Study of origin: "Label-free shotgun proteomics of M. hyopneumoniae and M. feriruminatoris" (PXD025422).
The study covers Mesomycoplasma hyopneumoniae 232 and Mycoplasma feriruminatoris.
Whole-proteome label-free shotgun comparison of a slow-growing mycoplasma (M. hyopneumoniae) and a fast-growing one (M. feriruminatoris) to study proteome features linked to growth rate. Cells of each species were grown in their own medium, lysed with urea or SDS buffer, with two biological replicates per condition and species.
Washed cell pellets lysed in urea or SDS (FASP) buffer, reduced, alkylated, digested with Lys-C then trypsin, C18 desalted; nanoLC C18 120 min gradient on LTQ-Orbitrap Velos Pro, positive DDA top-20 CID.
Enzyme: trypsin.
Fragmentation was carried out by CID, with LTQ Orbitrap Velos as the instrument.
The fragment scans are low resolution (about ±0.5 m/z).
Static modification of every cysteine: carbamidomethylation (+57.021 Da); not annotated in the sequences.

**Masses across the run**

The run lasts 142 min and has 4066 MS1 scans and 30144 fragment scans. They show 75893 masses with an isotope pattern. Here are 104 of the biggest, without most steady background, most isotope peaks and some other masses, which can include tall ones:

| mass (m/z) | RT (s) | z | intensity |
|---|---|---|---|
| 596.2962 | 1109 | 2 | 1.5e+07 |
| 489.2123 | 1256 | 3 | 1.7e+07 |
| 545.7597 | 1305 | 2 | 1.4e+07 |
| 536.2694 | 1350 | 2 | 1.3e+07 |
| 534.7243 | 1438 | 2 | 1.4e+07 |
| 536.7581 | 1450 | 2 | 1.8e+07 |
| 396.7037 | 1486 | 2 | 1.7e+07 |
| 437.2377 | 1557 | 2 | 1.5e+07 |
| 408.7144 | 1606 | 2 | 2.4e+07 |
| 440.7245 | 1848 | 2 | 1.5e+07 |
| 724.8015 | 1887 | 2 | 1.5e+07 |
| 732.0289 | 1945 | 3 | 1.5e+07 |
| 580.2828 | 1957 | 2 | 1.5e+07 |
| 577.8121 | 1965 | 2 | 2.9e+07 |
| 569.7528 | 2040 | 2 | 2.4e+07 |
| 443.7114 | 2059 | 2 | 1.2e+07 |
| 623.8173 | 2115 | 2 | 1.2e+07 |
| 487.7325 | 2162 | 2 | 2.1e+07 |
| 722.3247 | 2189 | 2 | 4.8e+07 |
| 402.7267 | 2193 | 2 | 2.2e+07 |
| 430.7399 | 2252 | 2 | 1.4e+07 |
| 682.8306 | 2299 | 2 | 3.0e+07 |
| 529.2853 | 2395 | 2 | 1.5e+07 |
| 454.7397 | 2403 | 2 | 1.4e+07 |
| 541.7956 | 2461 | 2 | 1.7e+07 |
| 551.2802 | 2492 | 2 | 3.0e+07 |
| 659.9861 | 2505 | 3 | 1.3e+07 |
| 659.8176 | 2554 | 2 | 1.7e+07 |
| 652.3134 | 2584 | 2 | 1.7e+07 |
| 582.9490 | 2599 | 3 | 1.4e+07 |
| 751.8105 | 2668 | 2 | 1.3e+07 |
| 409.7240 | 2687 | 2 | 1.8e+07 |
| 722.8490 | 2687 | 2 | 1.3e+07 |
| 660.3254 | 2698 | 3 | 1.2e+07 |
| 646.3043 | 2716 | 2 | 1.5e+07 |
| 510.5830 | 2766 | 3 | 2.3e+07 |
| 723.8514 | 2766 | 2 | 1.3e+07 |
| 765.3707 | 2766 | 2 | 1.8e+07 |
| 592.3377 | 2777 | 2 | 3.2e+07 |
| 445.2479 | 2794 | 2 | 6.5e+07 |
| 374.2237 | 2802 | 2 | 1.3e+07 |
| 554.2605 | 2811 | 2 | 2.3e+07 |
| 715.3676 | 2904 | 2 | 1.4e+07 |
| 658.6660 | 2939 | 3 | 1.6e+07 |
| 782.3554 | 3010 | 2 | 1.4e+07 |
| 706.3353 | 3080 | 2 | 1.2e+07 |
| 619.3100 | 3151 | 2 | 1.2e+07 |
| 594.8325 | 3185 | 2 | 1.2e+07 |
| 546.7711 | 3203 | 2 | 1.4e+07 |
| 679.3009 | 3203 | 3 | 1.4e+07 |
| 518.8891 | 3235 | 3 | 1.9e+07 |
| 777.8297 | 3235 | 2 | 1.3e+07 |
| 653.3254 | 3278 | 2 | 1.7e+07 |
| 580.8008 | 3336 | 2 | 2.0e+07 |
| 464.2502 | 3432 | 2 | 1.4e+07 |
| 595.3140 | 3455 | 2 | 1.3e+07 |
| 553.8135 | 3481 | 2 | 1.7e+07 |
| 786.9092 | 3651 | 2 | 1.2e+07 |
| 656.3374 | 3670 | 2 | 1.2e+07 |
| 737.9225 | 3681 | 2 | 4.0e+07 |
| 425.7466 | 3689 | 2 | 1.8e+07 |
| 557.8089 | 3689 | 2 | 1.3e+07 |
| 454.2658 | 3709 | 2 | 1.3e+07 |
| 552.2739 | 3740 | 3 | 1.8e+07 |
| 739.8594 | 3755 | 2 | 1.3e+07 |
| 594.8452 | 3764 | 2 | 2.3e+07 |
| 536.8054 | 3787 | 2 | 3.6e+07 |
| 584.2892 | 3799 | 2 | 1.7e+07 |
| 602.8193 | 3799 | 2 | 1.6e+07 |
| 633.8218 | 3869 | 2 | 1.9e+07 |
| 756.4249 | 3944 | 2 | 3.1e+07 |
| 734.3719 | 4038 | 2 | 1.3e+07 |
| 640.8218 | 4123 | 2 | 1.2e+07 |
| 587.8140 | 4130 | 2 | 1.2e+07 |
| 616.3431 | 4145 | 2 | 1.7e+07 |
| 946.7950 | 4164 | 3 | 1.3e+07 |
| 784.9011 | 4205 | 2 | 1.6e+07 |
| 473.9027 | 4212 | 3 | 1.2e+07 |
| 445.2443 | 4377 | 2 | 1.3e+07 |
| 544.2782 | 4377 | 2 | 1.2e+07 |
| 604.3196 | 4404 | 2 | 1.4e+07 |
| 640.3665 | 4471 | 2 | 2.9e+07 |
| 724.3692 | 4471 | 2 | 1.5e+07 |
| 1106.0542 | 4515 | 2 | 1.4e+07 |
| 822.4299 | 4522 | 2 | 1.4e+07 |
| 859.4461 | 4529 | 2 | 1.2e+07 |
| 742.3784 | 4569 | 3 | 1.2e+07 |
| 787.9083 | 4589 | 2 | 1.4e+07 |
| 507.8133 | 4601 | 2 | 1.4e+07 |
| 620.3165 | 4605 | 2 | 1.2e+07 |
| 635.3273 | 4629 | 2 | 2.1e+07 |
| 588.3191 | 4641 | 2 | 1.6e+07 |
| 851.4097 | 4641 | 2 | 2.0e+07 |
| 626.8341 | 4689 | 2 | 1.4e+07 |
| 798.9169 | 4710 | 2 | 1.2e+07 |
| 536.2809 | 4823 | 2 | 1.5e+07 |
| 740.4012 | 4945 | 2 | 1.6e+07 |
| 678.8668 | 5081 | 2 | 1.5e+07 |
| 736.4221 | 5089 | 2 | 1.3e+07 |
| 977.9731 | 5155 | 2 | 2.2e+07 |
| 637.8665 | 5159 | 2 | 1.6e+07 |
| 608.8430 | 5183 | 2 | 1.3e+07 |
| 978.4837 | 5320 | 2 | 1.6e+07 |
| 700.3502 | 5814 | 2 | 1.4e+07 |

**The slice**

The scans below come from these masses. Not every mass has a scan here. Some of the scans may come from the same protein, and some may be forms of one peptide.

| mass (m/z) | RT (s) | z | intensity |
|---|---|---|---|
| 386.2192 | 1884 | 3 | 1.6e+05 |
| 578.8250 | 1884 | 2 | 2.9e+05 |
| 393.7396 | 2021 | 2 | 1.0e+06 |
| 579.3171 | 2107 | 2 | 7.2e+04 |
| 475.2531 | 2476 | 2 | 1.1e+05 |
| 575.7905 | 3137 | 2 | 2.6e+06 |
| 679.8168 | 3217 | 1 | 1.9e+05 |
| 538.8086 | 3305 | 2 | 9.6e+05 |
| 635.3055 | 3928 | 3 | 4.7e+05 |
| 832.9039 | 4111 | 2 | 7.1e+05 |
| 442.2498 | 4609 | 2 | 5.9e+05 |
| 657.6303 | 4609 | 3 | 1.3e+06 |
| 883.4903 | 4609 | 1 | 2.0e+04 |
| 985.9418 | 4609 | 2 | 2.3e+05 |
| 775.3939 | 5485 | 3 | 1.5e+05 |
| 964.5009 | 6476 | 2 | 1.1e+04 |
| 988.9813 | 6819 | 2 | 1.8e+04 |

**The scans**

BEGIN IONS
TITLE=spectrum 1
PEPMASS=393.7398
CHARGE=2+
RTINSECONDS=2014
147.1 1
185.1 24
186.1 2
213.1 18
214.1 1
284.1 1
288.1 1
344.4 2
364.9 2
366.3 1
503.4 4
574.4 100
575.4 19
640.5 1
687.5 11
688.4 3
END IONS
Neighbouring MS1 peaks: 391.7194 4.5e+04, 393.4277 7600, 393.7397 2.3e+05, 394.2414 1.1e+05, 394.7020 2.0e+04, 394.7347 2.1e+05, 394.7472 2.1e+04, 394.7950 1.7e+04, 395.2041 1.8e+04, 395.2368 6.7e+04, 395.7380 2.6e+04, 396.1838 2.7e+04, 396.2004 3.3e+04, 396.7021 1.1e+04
Fragment assignments: 185.1: a2, 213.1: b2, 503.4: y4, 574.4: y5, 575.4: y5 13C, 640.5: b6, 687.5: y6, 688.4: y6 13C
Best match: VLANIEK - 80%; or something unlisted - 20%
Source protein: lipoate--protein ligase (FEF30_01705, A0ABD4SXF0, Mesomycoplasma hyopneumoniae), if the peptide is right

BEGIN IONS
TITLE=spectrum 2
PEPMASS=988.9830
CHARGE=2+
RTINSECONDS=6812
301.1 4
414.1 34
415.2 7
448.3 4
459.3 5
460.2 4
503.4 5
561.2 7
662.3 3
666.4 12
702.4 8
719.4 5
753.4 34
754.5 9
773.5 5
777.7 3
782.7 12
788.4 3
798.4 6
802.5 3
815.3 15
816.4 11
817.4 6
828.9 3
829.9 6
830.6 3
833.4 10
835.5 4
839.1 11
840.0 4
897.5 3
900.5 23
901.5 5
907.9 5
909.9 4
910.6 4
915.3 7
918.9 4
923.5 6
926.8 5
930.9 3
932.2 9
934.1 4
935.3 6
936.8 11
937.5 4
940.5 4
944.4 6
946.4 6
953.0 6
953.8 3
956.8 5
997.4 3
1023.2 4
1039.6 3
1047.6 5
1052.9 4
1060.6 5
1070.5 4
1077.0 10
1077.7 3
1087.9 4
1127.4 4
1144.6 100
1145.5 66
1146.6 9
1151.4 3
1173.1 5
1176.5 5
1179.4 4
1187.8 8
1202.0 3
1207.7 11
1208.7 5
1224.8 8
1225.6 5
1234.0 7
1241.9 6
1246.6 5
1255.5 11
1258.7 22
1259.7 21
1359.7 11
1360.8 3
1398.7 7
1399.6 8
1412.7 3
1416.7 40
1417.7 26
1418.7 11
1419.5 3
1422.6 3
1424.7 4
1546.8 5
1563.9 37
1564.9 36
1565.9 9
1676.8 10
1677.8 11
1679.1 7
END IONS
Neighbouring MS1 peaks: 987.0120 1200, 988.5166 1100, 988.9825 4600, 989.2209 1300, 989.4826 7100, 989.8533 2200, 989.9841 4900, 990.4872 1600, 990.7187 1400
Fragment assignments: 301.1: b2, 414.1: b3, 415.2: b3 13C, 503.4: y4, 561.2: b4, 666.4: y5, 702.4: b6-NH3, 719.4: b6, 753.4: y6, 754.5: y6 13C, 782.7: y13++, 815.3: b7-H2O, 833.4: b7, 839.1: y14++, 900.5: y7, 901.5: y7 13C, 932.2: y15++, 1047.6: y8, 1077.7: b9, 1144.6: y9, 1145.5: y9 13C, 1207.7: b10-NH3, 1208.7: b10-NH3 13C, 1258.7: y10, 1259.7: y10 13C, 1359.7: y11, 1360.8: y11 13C, 1398.7: y12-H2O, 1399.6: y12-NH3, 1416.7: y12, 1417.7: y12 13C, 1546.8: y13-NH3, 1563.9: y13, 1564.9: y13 13C, 1676.8: y14, 1677.8: y14 13C
Best match: NWIFGTNPFFSYENIK - 99%
Source protein: lipoate--protein ligase (FEF30_01705, A0ABD4SXF0, Mesomycoplasma hyopneumoniae)

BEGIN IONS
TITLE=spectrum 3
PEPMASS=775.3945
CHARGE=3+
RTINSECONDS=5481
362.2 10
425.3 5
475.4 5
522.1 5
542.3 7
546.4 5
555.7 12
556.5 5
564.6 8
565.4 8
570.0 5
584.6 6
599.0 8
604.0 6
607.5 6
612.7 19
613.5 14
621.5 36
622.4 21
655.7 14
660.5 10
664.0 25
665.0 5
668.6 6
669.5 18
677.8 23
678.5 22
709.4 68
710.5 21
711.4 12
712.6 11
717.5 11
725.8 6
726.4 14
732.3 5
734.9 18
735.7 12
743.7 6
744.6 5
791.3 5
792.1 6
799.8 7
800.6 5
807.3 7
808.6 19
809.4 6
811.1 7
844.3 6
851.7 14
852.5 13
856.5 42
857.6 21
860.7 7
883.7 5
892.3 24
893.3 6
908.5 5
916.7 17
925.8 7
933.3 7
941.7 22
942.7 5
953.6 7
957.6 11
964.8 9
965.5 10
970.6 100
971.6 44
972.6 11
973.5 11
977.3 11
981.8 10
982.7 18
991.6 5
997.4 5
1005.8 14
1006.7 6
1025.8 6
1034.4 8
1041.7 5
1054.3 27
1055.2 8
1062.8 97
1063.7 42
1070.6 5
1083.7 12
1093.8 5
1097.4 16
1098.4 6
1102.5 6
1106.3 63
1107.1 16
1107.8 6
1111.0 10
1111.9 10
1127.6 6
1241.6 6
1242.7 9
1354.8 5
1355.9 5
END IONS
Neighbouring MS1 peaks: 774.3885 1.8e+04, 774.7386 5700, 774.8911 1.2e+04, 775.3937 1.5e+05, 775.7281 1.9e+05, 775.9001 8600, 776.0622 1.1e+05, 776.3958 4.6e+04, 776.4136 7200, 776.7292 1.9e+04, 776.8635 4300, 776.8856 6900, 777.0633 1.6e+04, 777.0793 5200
Fragment assignments: 362.2: y3, 425.3: b6-H2O, 475.4: y4, 621.5: b13++, 677.8: b14++, 709.4: y6, 710.5: y6 13C, 734.9: b15++, 808.6: b16++, 856.5: y7, 857.6: y7 13C, 892.3: y15++, 916.7: b18-H2O++, 941.7: y16++, 957.6: b10, 970.6: y8, 971.6: y8 13C, 977.3: y17++, 1005.8: y18++, 1034.4: y19++, 1062.8: y20++, 1070.6: b11, 1083.7: y9, 1106.3: y21++, 1127.6: b12, 1241.6: b13, 1354.8: b14, 1355.9: b14 13C
Best match: LSGGGAVYHDLGNINFSFISQK - 99%
Source protein: lipoate--protein ligase (FEF30_01705, A0ABD4SXF0, Mesomycoplasma hyopneumoniae)

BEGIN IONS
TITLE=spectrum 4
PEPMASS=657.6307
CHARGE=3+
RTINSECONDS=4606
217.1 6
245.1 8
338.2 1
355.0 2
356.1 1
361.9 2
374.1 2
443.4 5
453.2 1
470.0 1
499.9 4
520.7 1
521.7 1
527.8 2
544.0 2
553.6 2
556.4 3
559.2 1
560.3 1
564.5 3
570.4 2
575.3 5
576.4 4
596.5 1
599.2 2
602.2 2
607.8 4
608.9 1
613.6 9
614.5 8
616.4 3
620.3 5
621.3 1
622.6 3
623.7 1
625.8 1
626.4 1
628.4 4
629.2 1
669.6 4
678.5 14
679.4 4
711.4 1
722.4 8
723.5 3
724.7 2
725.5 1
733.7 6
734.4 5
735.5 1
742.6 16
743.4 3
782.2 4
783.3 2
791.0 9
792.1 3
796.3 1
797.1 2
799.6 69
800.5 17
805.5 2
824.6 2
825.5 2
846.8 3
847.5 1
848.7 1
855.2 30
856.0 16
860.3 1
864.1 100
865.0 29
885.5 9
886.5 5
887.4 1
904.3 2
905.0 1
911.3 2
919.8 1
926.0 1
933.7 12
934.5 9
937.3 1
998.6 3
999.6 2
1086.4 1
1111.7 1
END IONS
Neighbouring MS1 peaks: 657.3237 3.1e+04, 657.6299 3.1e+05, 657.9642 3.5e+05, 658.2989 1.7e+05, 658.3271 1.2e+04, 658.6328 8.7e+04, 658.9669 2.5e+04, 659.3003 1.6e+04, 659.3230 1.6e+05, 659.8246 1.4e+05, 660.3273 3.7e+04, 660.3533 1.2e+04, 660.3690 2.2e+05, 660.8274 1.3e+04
Fragment assignments: 217.1: a2, 245.1: b2, 374.1: b3, 443.4: y6++, 499.9: y7++, 556.4: y8++, 575.3: y4, 613.6: y14-H2O+++ or y9++, 678.5: y10++, 722.4: y5, 723.5: y5 13C, 742.6: y11++, 799.6: y12++, 855.2: y13-H2O++, 864.1: y13++, 885.5: y6, 886.5: y6 13C, 998.6: y7, 999.6: y7 13C
Best match: DEENQEDILYFYQHK - 99%
Source protein: lipoate--protein ligase (FEF30_01705, A0ABD4SXF0, Mesomycoplasma hyopneumoniae)

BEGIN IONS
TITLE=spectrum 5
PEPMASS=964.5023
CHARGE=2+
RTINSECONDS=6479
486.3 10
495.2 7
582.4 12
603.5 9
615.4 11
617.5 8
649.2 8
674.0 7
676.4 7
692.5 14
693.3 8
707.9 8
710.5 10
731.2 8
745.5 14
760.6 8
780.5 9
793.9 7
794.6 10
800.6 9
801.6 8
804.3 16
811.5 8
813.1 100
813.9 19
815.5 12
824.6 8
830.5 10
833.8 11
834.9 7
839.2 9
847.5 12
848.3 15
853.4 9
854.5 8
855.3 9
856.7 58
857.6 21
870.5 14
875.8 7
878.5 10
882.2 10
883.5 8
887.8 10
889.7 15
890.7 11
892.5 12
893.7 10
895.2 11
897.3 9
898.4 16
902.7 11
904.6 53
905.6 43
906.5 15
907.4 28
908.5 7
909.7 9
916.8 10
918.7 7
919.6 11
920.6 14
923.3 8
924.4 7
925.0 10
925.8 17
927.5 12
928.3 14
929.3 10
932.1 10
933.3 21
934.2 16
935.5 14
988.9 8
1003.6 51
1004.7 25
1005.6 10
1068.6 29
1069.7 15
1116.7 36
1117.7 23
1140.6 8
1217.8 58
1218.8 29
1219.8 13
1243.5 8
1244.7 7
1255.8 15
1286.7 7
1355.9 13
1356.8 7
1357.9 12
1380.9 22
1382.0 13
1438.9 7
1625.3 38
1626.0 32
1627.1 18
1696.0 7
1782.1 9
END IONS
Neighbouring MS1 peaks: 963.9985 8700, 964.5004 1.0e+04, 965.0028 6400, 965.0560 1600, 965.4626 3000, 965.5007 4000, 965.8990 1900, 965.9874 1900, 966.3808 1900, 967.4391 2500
Fragment assignments: 615.4: y5, 692.5: b6-H2O, 710.5: b6, 811.5: b7, 813.1: y13++, 856.7: y14++, 904.6: y7, 1003.6: y8, 1004.7: y8 13C, 1116.7: y9, 1117.7: y9 13C, 1217.8: y10, 1218.8: y10 13C, 1380.9: y11, 1382.0: y11 13C
Best match: NTSPFYTLVCEEIILK with an M+1 precursor - 99%
Source protein: lipoate--protein ligase (FEF30_01705, A0ABD4SXF0, Mesomycoplasma hyopneumoniae)

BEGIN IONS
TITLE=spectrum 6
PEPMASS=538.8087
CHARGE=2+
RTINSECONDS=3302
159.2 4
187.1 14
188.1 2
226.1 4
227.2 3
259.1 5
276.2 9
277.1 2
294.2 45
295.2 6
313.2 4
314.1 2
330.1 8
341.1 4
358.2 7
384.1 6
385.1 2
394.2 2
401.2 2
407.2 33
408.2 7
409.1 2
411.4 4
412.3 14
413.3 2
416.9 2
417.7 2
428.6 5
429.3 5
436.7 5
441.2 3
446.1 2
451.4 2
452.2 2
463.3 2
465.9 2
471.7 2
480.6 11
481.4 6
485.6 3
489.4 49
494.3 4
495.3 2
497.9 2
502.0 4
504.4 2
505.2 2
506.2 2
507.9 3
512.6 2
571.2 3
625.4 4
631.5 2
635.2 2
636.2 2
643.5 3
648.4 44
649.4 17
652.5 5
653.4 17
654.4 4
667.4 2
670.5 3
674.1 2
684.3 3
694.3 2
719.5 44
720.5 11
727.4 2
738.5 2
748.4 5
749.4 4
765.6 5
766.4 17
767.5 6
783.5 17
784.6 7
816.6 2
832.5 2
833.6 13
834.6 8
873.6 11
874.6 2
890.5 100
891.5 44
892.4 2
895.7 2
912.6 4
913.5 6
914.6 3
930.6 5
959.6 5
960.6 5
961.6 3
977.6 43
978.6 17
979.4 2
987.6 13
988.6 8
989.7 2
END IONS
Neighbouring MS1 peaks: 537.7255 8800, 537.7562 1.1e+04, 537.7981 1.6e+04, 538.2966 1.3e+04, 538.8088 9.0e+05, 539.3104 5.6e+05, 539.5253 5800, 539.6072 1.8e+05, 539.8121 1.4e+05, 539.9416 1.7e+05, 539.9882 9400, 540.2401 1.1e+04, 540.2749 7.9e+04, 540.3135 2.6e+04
Fragment assignments: 159.2: a2, 187.1: b2, 226.1: b3-H2O, 276.2: y2-H2O, 294.2: y2, 330.1: a4, 341.1: b4-NH3, 358.2: b4, 401.2: a5, 407.2: y3, 408.2: y3 13C, 412.3: b5-NH3, 413.3: b5-NH3 13C, 429.3: b5, 489.4: y9++, 648.4: y5, 649.4: y5 13C, 653.4: b7-NH3, 654.4: b7-NH3 13C, 670.5: b7, 719.5: y6, 720.5: y6 13C, 766.4: b8-NH3, 767.5: b8-NH3 13C, 783.5: b8, 784.6: b8 13C, 833.6: y7, 834.6: y7 13C, 890.5: y8, 891.5: y8 13C, 913.5: b9-NH3, 914.6: b9-NH3 13C, 930.6: b9, 959.6: y9-H2O, 977.6: y9, 978.6: y9 13C
Best match: VSGNAQIIFK - 99%
Source protein: lipoate--protein ligase (FEF30_01705, A0ABD4SXF0, Mesomycoplasma hyopneumoniae)

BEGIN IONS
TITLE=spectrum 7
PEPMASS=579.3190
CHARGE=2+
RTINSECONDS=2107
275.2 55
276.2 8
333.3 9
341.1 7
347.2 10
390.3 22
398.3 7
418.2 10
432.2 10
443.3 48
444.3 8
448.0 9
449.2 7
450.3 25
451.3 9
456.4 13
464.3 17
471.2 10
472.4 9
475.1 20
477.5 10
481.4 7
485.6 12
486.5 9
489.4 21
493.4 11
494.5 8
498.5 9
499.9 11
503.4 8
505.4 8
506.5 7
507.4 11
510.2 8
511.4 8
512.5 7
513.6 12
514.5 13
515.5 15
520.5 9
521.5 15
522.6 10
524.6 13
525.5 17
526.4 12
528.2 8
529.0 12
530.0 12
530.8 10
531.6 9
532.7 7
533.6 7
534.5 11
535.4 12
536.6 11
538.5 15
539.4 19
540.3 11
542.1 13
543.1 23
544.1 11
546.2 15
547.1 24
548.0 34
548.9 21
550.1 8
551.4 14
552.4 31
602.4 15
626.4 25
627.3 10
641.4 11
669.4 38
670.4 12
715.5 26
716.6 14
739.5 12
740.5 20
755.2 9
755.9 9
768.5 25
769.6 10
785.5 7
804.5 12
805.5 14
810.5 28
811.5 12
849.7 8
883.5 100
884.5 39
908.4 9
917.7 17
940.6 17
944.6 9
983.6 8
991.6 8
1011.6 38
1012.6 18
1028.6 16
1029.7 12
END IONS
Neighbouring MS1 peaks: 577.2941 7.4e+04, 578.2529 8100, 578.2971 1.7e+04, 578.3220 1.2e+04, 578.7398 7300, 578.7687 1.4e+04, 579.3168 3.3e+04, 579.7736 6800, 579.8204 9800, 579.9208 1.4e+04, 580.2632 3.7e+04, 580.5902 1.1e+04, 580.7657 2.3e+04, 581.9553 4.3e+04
Fragment assignments: 275.2: y3, 390.3: y4, 443.3: b4, 444.3: b4 13C, 489.4: y5, 602.4: y6, 669.4: b6, 670.4: b6 13C, 715.5: y7, 716.6: y7 13C, 768.5: b7, 769.6: b7 13C, 883.5: b8, 884.5: b8 13C, 940.6: b9, 944.6: y9, 1011.6: b10, 1012.6: b10 13C
Best match: GRNDLIVN[+0.9840]GAK - 99%
Source protein: lipoate--protein ligase (FEF30_01705, A0ABD4SXF0, Mesomycoplasma hyopneumoniae)

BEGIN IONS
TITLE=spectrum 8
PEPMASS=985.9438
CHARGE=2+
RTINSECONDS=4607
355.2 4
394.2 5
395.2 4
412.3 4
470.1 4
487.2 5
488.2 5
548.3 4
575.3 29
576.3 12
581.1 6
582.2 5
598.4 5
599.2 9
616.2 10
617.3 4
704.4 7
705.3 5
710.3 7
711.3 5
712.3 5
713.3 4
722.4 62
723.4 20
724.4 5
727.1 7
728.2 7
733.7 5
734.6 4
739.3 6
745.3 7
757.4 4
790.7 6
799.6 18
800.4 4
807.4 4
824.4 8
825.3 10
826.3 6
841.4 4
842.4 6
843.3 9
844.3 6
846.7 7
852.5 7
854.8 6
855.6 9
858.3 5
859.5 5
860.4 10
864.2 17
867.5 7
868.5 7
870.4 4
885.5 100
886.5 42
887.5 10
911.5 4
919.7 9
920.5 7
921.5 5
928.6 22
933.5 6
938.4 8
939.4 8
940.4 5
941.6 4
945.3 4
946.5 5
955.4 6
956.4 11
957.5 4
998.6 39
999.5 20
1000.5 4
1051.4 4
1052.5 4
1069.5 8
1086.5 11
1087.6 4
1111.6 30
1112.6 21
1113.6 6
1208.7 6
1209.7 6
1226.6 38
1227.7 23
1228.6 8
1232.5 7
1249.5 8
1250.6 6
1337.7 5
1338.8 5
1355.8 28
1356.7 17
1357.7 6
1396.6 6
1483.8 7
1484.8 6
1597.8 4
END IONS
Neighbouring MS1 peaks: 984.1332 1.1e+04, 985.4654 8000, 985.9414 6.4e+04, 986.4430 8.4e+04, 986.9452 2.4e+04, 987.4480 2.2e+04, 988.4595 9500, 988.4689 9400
The same neutral mass as scan 4, in a different charge state and at about the same time. Recurring here: that scan's y4, y5, y6, y7, y12++ and y13++.
Fragment assignments: 412.3: y3, 470.1: b4-H2O, 488.2: b4, 575.3: y4, 576.3: y4 13C, 599.2: b5-NH3, 616.2: b5, 617.3: b5 13C, 704.4: y5-H2O, 722.4: y5, 723.4: y5 13C, 745.3: b6, 799.6: y12++, 842.4: b7-H2O, 843.3: b7-NH3, 844.3: b7-NH3 13C, 860.4: b7, 864.2: y13++, 867.5: y6-H2O, 885.5: y6, 886.5: y6 13C, 919.7: y14-H2O++, 928.6: y14++, 955.4: b8-H2O, 956.4: b8-NH3, 957.5: b8-NH3 13C, 998.6: y7, 999.5: y7 13C, 1069.5: b9-NH3, 1086.5: b9, 1087.6: b9 13C, 1111.6: y8, 1112.6: y8 13C, 1208.7: y9-H2O, 1226.6: y9, 1227.7: y9 13C, 1232.5: b10-NH3, 1249.5: b10, 1250.6: b10 13C, 1337.7: y10-H2O, 1338.8: y10-NH3, 1355.8: y10, 1356.7: y10 13C, 1396.6: b11, 1483.8: y11, 1484.8: y11 13C, 1597.8: y12
Best match: DEENQEDILYFYQHK - 99%
Source protein: lipoate--protein ligase (FEF30_01705, A0ABD4SXF0, Mesomycoplasma hyopneumoniae)

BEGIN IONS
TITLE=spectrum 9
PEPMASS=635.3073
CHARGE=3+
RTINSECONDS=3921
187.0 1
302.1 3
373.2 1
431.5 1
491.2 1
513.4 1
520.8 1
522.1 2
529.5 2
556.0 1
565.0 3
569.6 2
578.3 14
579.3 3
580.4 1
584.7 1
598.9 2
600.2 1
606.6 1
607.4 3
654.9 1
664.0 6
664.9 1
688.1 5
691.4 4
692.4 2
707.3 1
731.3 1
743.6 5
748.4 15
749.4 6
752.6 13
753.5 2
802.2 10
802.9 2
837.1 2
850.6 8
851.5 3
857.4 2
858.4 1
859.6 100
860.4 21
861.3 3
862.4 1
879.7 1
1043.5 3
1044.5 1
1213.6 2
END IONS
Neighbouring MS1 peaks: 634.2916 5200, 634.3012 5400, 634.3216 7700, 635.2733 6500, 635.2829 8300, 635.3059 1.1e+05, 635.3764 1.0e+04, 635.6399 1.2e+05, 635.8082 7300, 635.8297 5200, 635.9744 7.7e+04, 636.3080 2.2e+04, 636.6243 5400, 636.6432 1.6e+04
Fragment assignments: 302.1: b3, 578.3: y5, 579.3: y5 13C, 607.4: b11++, 664.0: b12++, 688.1: y12++, 691.4: y6, 692.4: y6 13C, 743.6: y13-H2O++, 748.4: y7, 749.4: y7 13C, 752.6: y13++, 802.2: y14++, 850.6: y15-H2O++, 859.6: y15++, 1043.5: b9, 1044.5: b9 13C, 1213.6: b11
Best match: SVDVENHFDIGISNTEK - 99%
Source protein: lipoate--protein ligase (FEF30_01705, A0ABD4SXF0, Mesomycoplasma hyopneumoniae)

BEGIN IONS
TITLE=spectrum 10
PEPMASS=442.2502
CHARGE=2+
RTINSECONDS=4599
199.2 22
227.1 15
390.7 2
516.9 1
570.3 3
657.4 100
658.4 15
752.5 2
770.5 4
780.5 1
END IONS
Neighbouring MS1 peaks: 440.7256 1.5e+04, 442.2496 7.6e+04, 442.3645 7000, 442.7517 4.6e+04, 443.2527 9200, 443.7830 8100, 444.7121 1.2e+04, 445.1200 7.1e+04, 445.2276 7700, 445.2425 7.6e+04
Fragment assignments: 199.2: a2, 227.1: b2, 570.3: y4, 657.4: y5, 658.4: y5 13C, 770.5: y6
Best match: LISFFEK - 99%
Source protein: lipoate--protein ligase (FEF30_01705, A0ABD4SXF0, Mesomycoplasma hyopneumoniae)

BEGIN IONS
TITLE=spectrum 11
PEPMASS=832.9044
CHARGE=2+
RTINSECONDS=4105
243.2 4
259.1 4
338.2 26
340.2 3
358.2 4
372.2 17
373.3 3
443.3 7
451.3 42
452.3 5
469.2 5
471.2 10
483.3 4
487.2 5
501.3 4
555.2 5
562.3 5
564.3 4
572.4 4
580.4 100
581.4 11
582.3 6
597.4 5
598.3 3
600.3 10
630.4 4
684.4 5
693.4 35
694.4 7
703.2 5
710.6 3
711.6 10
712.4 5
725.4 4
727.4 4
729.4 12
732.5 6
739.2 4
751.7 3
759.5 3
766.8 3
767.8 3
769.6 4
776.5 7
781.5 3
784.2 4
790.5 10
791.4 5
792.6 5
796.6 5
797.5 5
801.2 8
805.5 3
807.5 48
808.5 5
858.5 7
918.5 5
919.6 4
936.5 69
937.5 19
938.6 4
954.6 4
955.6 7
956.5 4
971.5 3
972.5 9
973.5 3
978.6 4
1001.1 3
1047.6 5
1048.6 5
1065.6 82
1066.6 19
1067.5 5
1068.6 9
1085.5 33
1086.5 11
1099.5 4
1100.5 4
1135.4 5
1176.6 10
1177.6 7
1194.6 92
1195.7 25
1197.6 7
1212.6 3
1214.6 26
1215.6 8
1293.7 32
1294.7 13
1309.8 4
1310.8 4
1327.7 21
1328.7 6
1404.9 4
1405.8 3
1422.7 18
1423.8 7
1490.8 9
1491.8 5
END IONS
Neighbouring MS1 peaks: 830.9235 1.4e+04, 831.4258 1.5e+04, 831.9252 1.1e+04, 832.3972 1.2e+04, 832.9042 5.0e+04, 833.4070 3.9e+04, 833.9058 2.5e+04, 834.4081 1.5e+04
Fragment assignments: 243.2: b2, 338.2: y2, 372.2: b3, 373.3: b3 13C, 443.3: a4, 451.3: y3, 452.3: y3 13C, 471.2: b4, 562.3: y4-H2O, 572.4: a5, 580.4: y4, 581.4: y4 13C, 600.3: b5, 693.4: y5, 694.4: y5 13C, 729.4: b6, 790.5: y6-NH3, 791.4: y6-NH3 13C, 807.5: y6, 808.5: y6 13C, 858.5: b7, 918.5: y7-H2O, 936.5: y7, 937.5: y7 13C, 972.5: b8, 973.5: b8 13C, 1047.6: y8-H2O, 1065.6: y8, 1066.6: y8 13C, 1068.6: b9-NH3, 1085.5: b9, 1086.5: b9 13C, 1176.6: y9-H2O, 1194.6: y9, 1195.7: y9 13C, 1197.6: b10-NH3, 1214.6: b10, 1215.6: b10 13C, 1293.7: y10, 1294.7: y10 13C, 1327.7: b11, 1328.7: b11 13C, 1422.7: y11, 1423.8: y11 13C, 1490.8: b12, 1491.8: b12 13C
Best match: LEEVEEENIEIYR - 99%
Source protein: lipoate--protein ligase (FEF30_01705, A0ABD4SXF0, Mesomycoplasma hyopneumoniae)

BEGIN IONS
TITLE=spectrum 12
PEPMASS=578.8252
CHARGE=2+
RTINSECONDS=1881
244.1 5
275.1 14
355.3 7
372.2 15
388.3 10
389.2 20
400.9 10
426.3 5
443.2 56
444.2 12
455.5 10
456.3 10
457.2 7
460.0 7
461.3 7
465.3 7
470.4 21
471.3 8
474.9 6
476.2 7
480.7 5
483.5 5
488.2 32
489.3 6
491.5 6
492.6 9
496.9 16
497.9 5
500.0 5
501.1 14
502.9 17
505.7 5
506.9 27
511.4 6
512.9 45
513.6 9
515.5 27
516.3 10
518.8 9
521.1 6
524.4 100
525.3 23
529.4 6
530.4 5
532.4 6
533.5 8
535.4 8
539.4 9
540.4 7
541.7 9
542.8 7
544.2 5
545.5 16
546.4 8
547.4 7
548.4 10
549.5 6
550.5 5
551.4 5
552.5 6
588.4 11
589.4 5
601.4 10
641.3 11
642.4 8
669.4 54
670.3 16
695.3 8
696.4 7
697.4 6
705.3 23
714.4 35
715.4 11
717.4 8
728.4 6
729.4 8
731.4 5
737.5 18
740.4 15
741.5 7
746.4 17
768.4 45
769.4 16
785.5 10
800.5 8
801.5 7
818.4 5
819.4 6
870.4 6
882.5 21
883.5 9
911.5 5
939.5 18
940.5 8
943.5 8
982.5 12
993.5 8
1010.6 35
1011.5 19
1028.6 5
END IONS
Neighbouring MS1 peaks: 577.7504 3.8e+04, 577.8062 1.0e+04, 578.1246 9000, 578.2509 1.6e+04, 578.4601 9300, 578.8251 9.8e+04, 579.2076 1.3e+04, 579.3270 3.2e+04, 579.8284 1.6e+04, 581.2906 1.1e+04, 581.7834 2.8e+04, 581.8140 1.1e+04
Relative to scan 7, this peptide measures about 0.99 Da lighter. The peaks in common include scan 7's b4, b6, b7 and y3.
Fragment assignments: 275.1: y3, 372.2: y4-NH3, 389.2: y4, 426.3: b4-NH3, 443.2: b4, 444.2: b4 13C, 488.2: y5, 489.3: y5 13C, 601.4: y6, 641.3: a6, 669.4: b6, 670.3: b6 13C, 714.4: y7, 715.4: y7 13C, 740.4: a7, 768.4: b7, 769.4: b7 13C, 882.5: b8, 883.5: b8 13C, 911.5: a9, 939.5: b9, 940.5: b9 13C, 943.5: y9, 982.5: a10, 993.5: b10-NH3, 1010.6: b10, 1011.5: b10 13C
Best match: GRNDLIVNGAK - 99%
Source protein: lipoate--protein ligase (FEF30_01705, A0ABD4SXF0, Mesomycoplasma hyopneumoniae)

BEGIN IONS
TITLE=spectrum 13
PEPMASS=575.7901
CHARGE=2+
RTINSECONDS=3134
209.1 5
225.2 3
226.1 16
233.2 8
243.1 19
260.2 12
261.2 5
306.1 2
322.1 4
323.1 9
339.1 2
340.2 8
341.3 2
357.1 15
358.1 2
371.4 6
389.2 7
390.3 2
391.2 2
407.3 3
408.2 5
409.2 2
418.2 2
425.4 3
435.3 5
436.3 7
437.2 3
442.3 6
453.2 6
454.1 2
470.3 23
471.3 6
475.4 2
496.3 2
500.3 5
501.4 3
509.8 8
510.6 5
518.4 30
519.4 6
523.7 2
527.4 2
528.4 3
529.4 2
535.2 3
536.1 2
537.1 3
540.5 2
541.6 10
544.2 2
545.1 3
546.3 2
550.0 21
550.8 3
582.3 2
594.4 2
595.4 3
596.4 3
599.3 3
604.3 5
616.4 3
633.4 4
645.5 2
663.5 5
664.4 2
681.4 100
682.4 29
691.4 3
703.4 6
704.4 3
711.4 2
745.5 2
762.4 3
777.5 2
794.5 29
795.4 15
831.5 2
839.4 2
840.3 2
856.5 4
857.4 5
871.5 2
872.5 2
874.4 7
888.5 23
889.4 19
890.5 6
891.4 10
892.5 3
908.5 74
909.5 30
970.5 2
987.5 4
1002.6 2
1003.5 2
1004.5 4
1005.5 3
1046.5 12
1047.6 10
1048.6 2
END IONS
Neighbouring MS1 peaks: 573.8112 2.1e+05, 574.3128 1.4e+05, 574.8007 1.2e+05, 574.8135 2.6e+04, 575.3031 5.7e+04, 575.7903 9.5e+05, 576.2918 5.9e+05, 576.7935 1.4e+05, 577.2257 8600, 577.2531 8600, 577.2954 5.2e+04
Fragment assignments: 225.2: b2-H2O, 226.1: b2-NH3, 243.1: b2, 260.2: y2, 340.2: b3-NH3, 357.1: b3, 358.1: b3 13C, 389.2: y3, 390.3: y3 13C, 453.2: b4-NH3, 454.1: b4-NH3 13C, 470.3: b4, 471.3: b4 13C, 500.3: y4-H2O, 509.8: y8-H2O++, 518.4: y4, 519.4: y4 13C, 616.4: b5-NH3, 633.4: b5, 681.4: y5, 682.4: y5 13C, 762.4: b6, 794.5: y6, 795.4: y6 13C, 874.4: b7-NH3, 891.4: b7, 892.5: b7 13C, 908.5: y7, 909.5: y7 13C, 987.5: b8-NH3, 1004.5: b8, 1005.5: b8 13C
Best match: NQNIYEEIK - 99%
Source protein: lipoate--protein ligase (FEF30_01705, A0ABD4SXF0, Mesomycoplasma hyopneumoniae)

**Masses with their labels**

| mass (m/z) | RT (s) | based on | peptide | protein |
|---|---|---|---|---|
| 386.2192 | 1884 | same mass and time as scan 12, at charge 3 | GRNDLIVNGAK | lipoate--protein ligase (A0ABD4SXF0) |
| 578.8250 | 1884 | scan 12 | GRNDLIVNGAK | lipoate--protein ligase (A0ABD4SXF0) |
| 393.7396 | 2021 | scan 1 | VLANIEK (uncertain) | lipoate--protein ligase (A0ABD4SXF0), if the peptide is right |
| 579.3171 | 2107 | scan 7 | GRNDLIVN[+0.9840]GAK | lipoate--protein ligase (A0ABD4SXF0) |
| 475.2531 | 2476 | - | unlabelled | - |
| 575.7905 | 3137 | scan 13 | NQNIYEEIK | lipoate--protein ligase (A0ABD4SXF0) |
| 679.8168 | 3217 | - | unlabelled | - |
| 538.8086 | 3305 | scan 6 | VSGNAQIIFK | lipoate--protein ligase (A0ABD4SXF0) |
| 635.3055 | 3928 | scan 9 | SVDVENHFDIGISNTEK | lipoate--protein ligase (A0ABD4SXF0) |
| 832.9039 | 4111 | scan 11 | LEEVEEENIEIYR | lipoate--protein ligase (A0ABD4SXF0) |
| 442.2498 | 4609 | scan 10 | LISFFEK | lipoate--protein ligase (A0ABD4SXF0) |
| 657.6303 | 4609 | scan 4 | DEENQEDILYFYQHK | lipoate--protein ligase (A0ABD4SXF0) |
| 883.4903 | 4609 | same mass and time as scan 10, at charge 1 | LISFFEK | lipoate--protein ligase (A0ABD4SXF0) |
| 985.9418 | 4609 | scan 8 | DEENQEDILYFYQHK | lipoate--protein ligase (A0ABD4SXF0) |
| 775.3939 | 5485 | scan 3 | LSGGGAVYHDLGNINFSFISQK | lipoate--protein ligase (A0ABD4SXF0) |
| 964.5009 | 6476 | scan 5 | NTSPFYTLVCEEIILK with an M+1 precursor | lipoate--protein ligase (A0ABD4SXF0) |
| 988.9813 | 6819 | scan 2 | NWIFGTNPFFSYENIK | lipoate--protein ligase (A0ABD4SXF0) |

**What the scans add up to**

- Scans 2, 3, 4, 5, 6, 7, 8, 9, 10, 11, 12 and 13: 10 peptides of lipoate--protein ligase (FEF30_01705, A0ABD4SXF0, Mesomycoplasma hyopneumoniae). These scans cover residues 12-42, 50-71, 73-94, 121-141, 202-208, 214-230 and 242-257 of its 336 residues. Scan 1 may belong here too.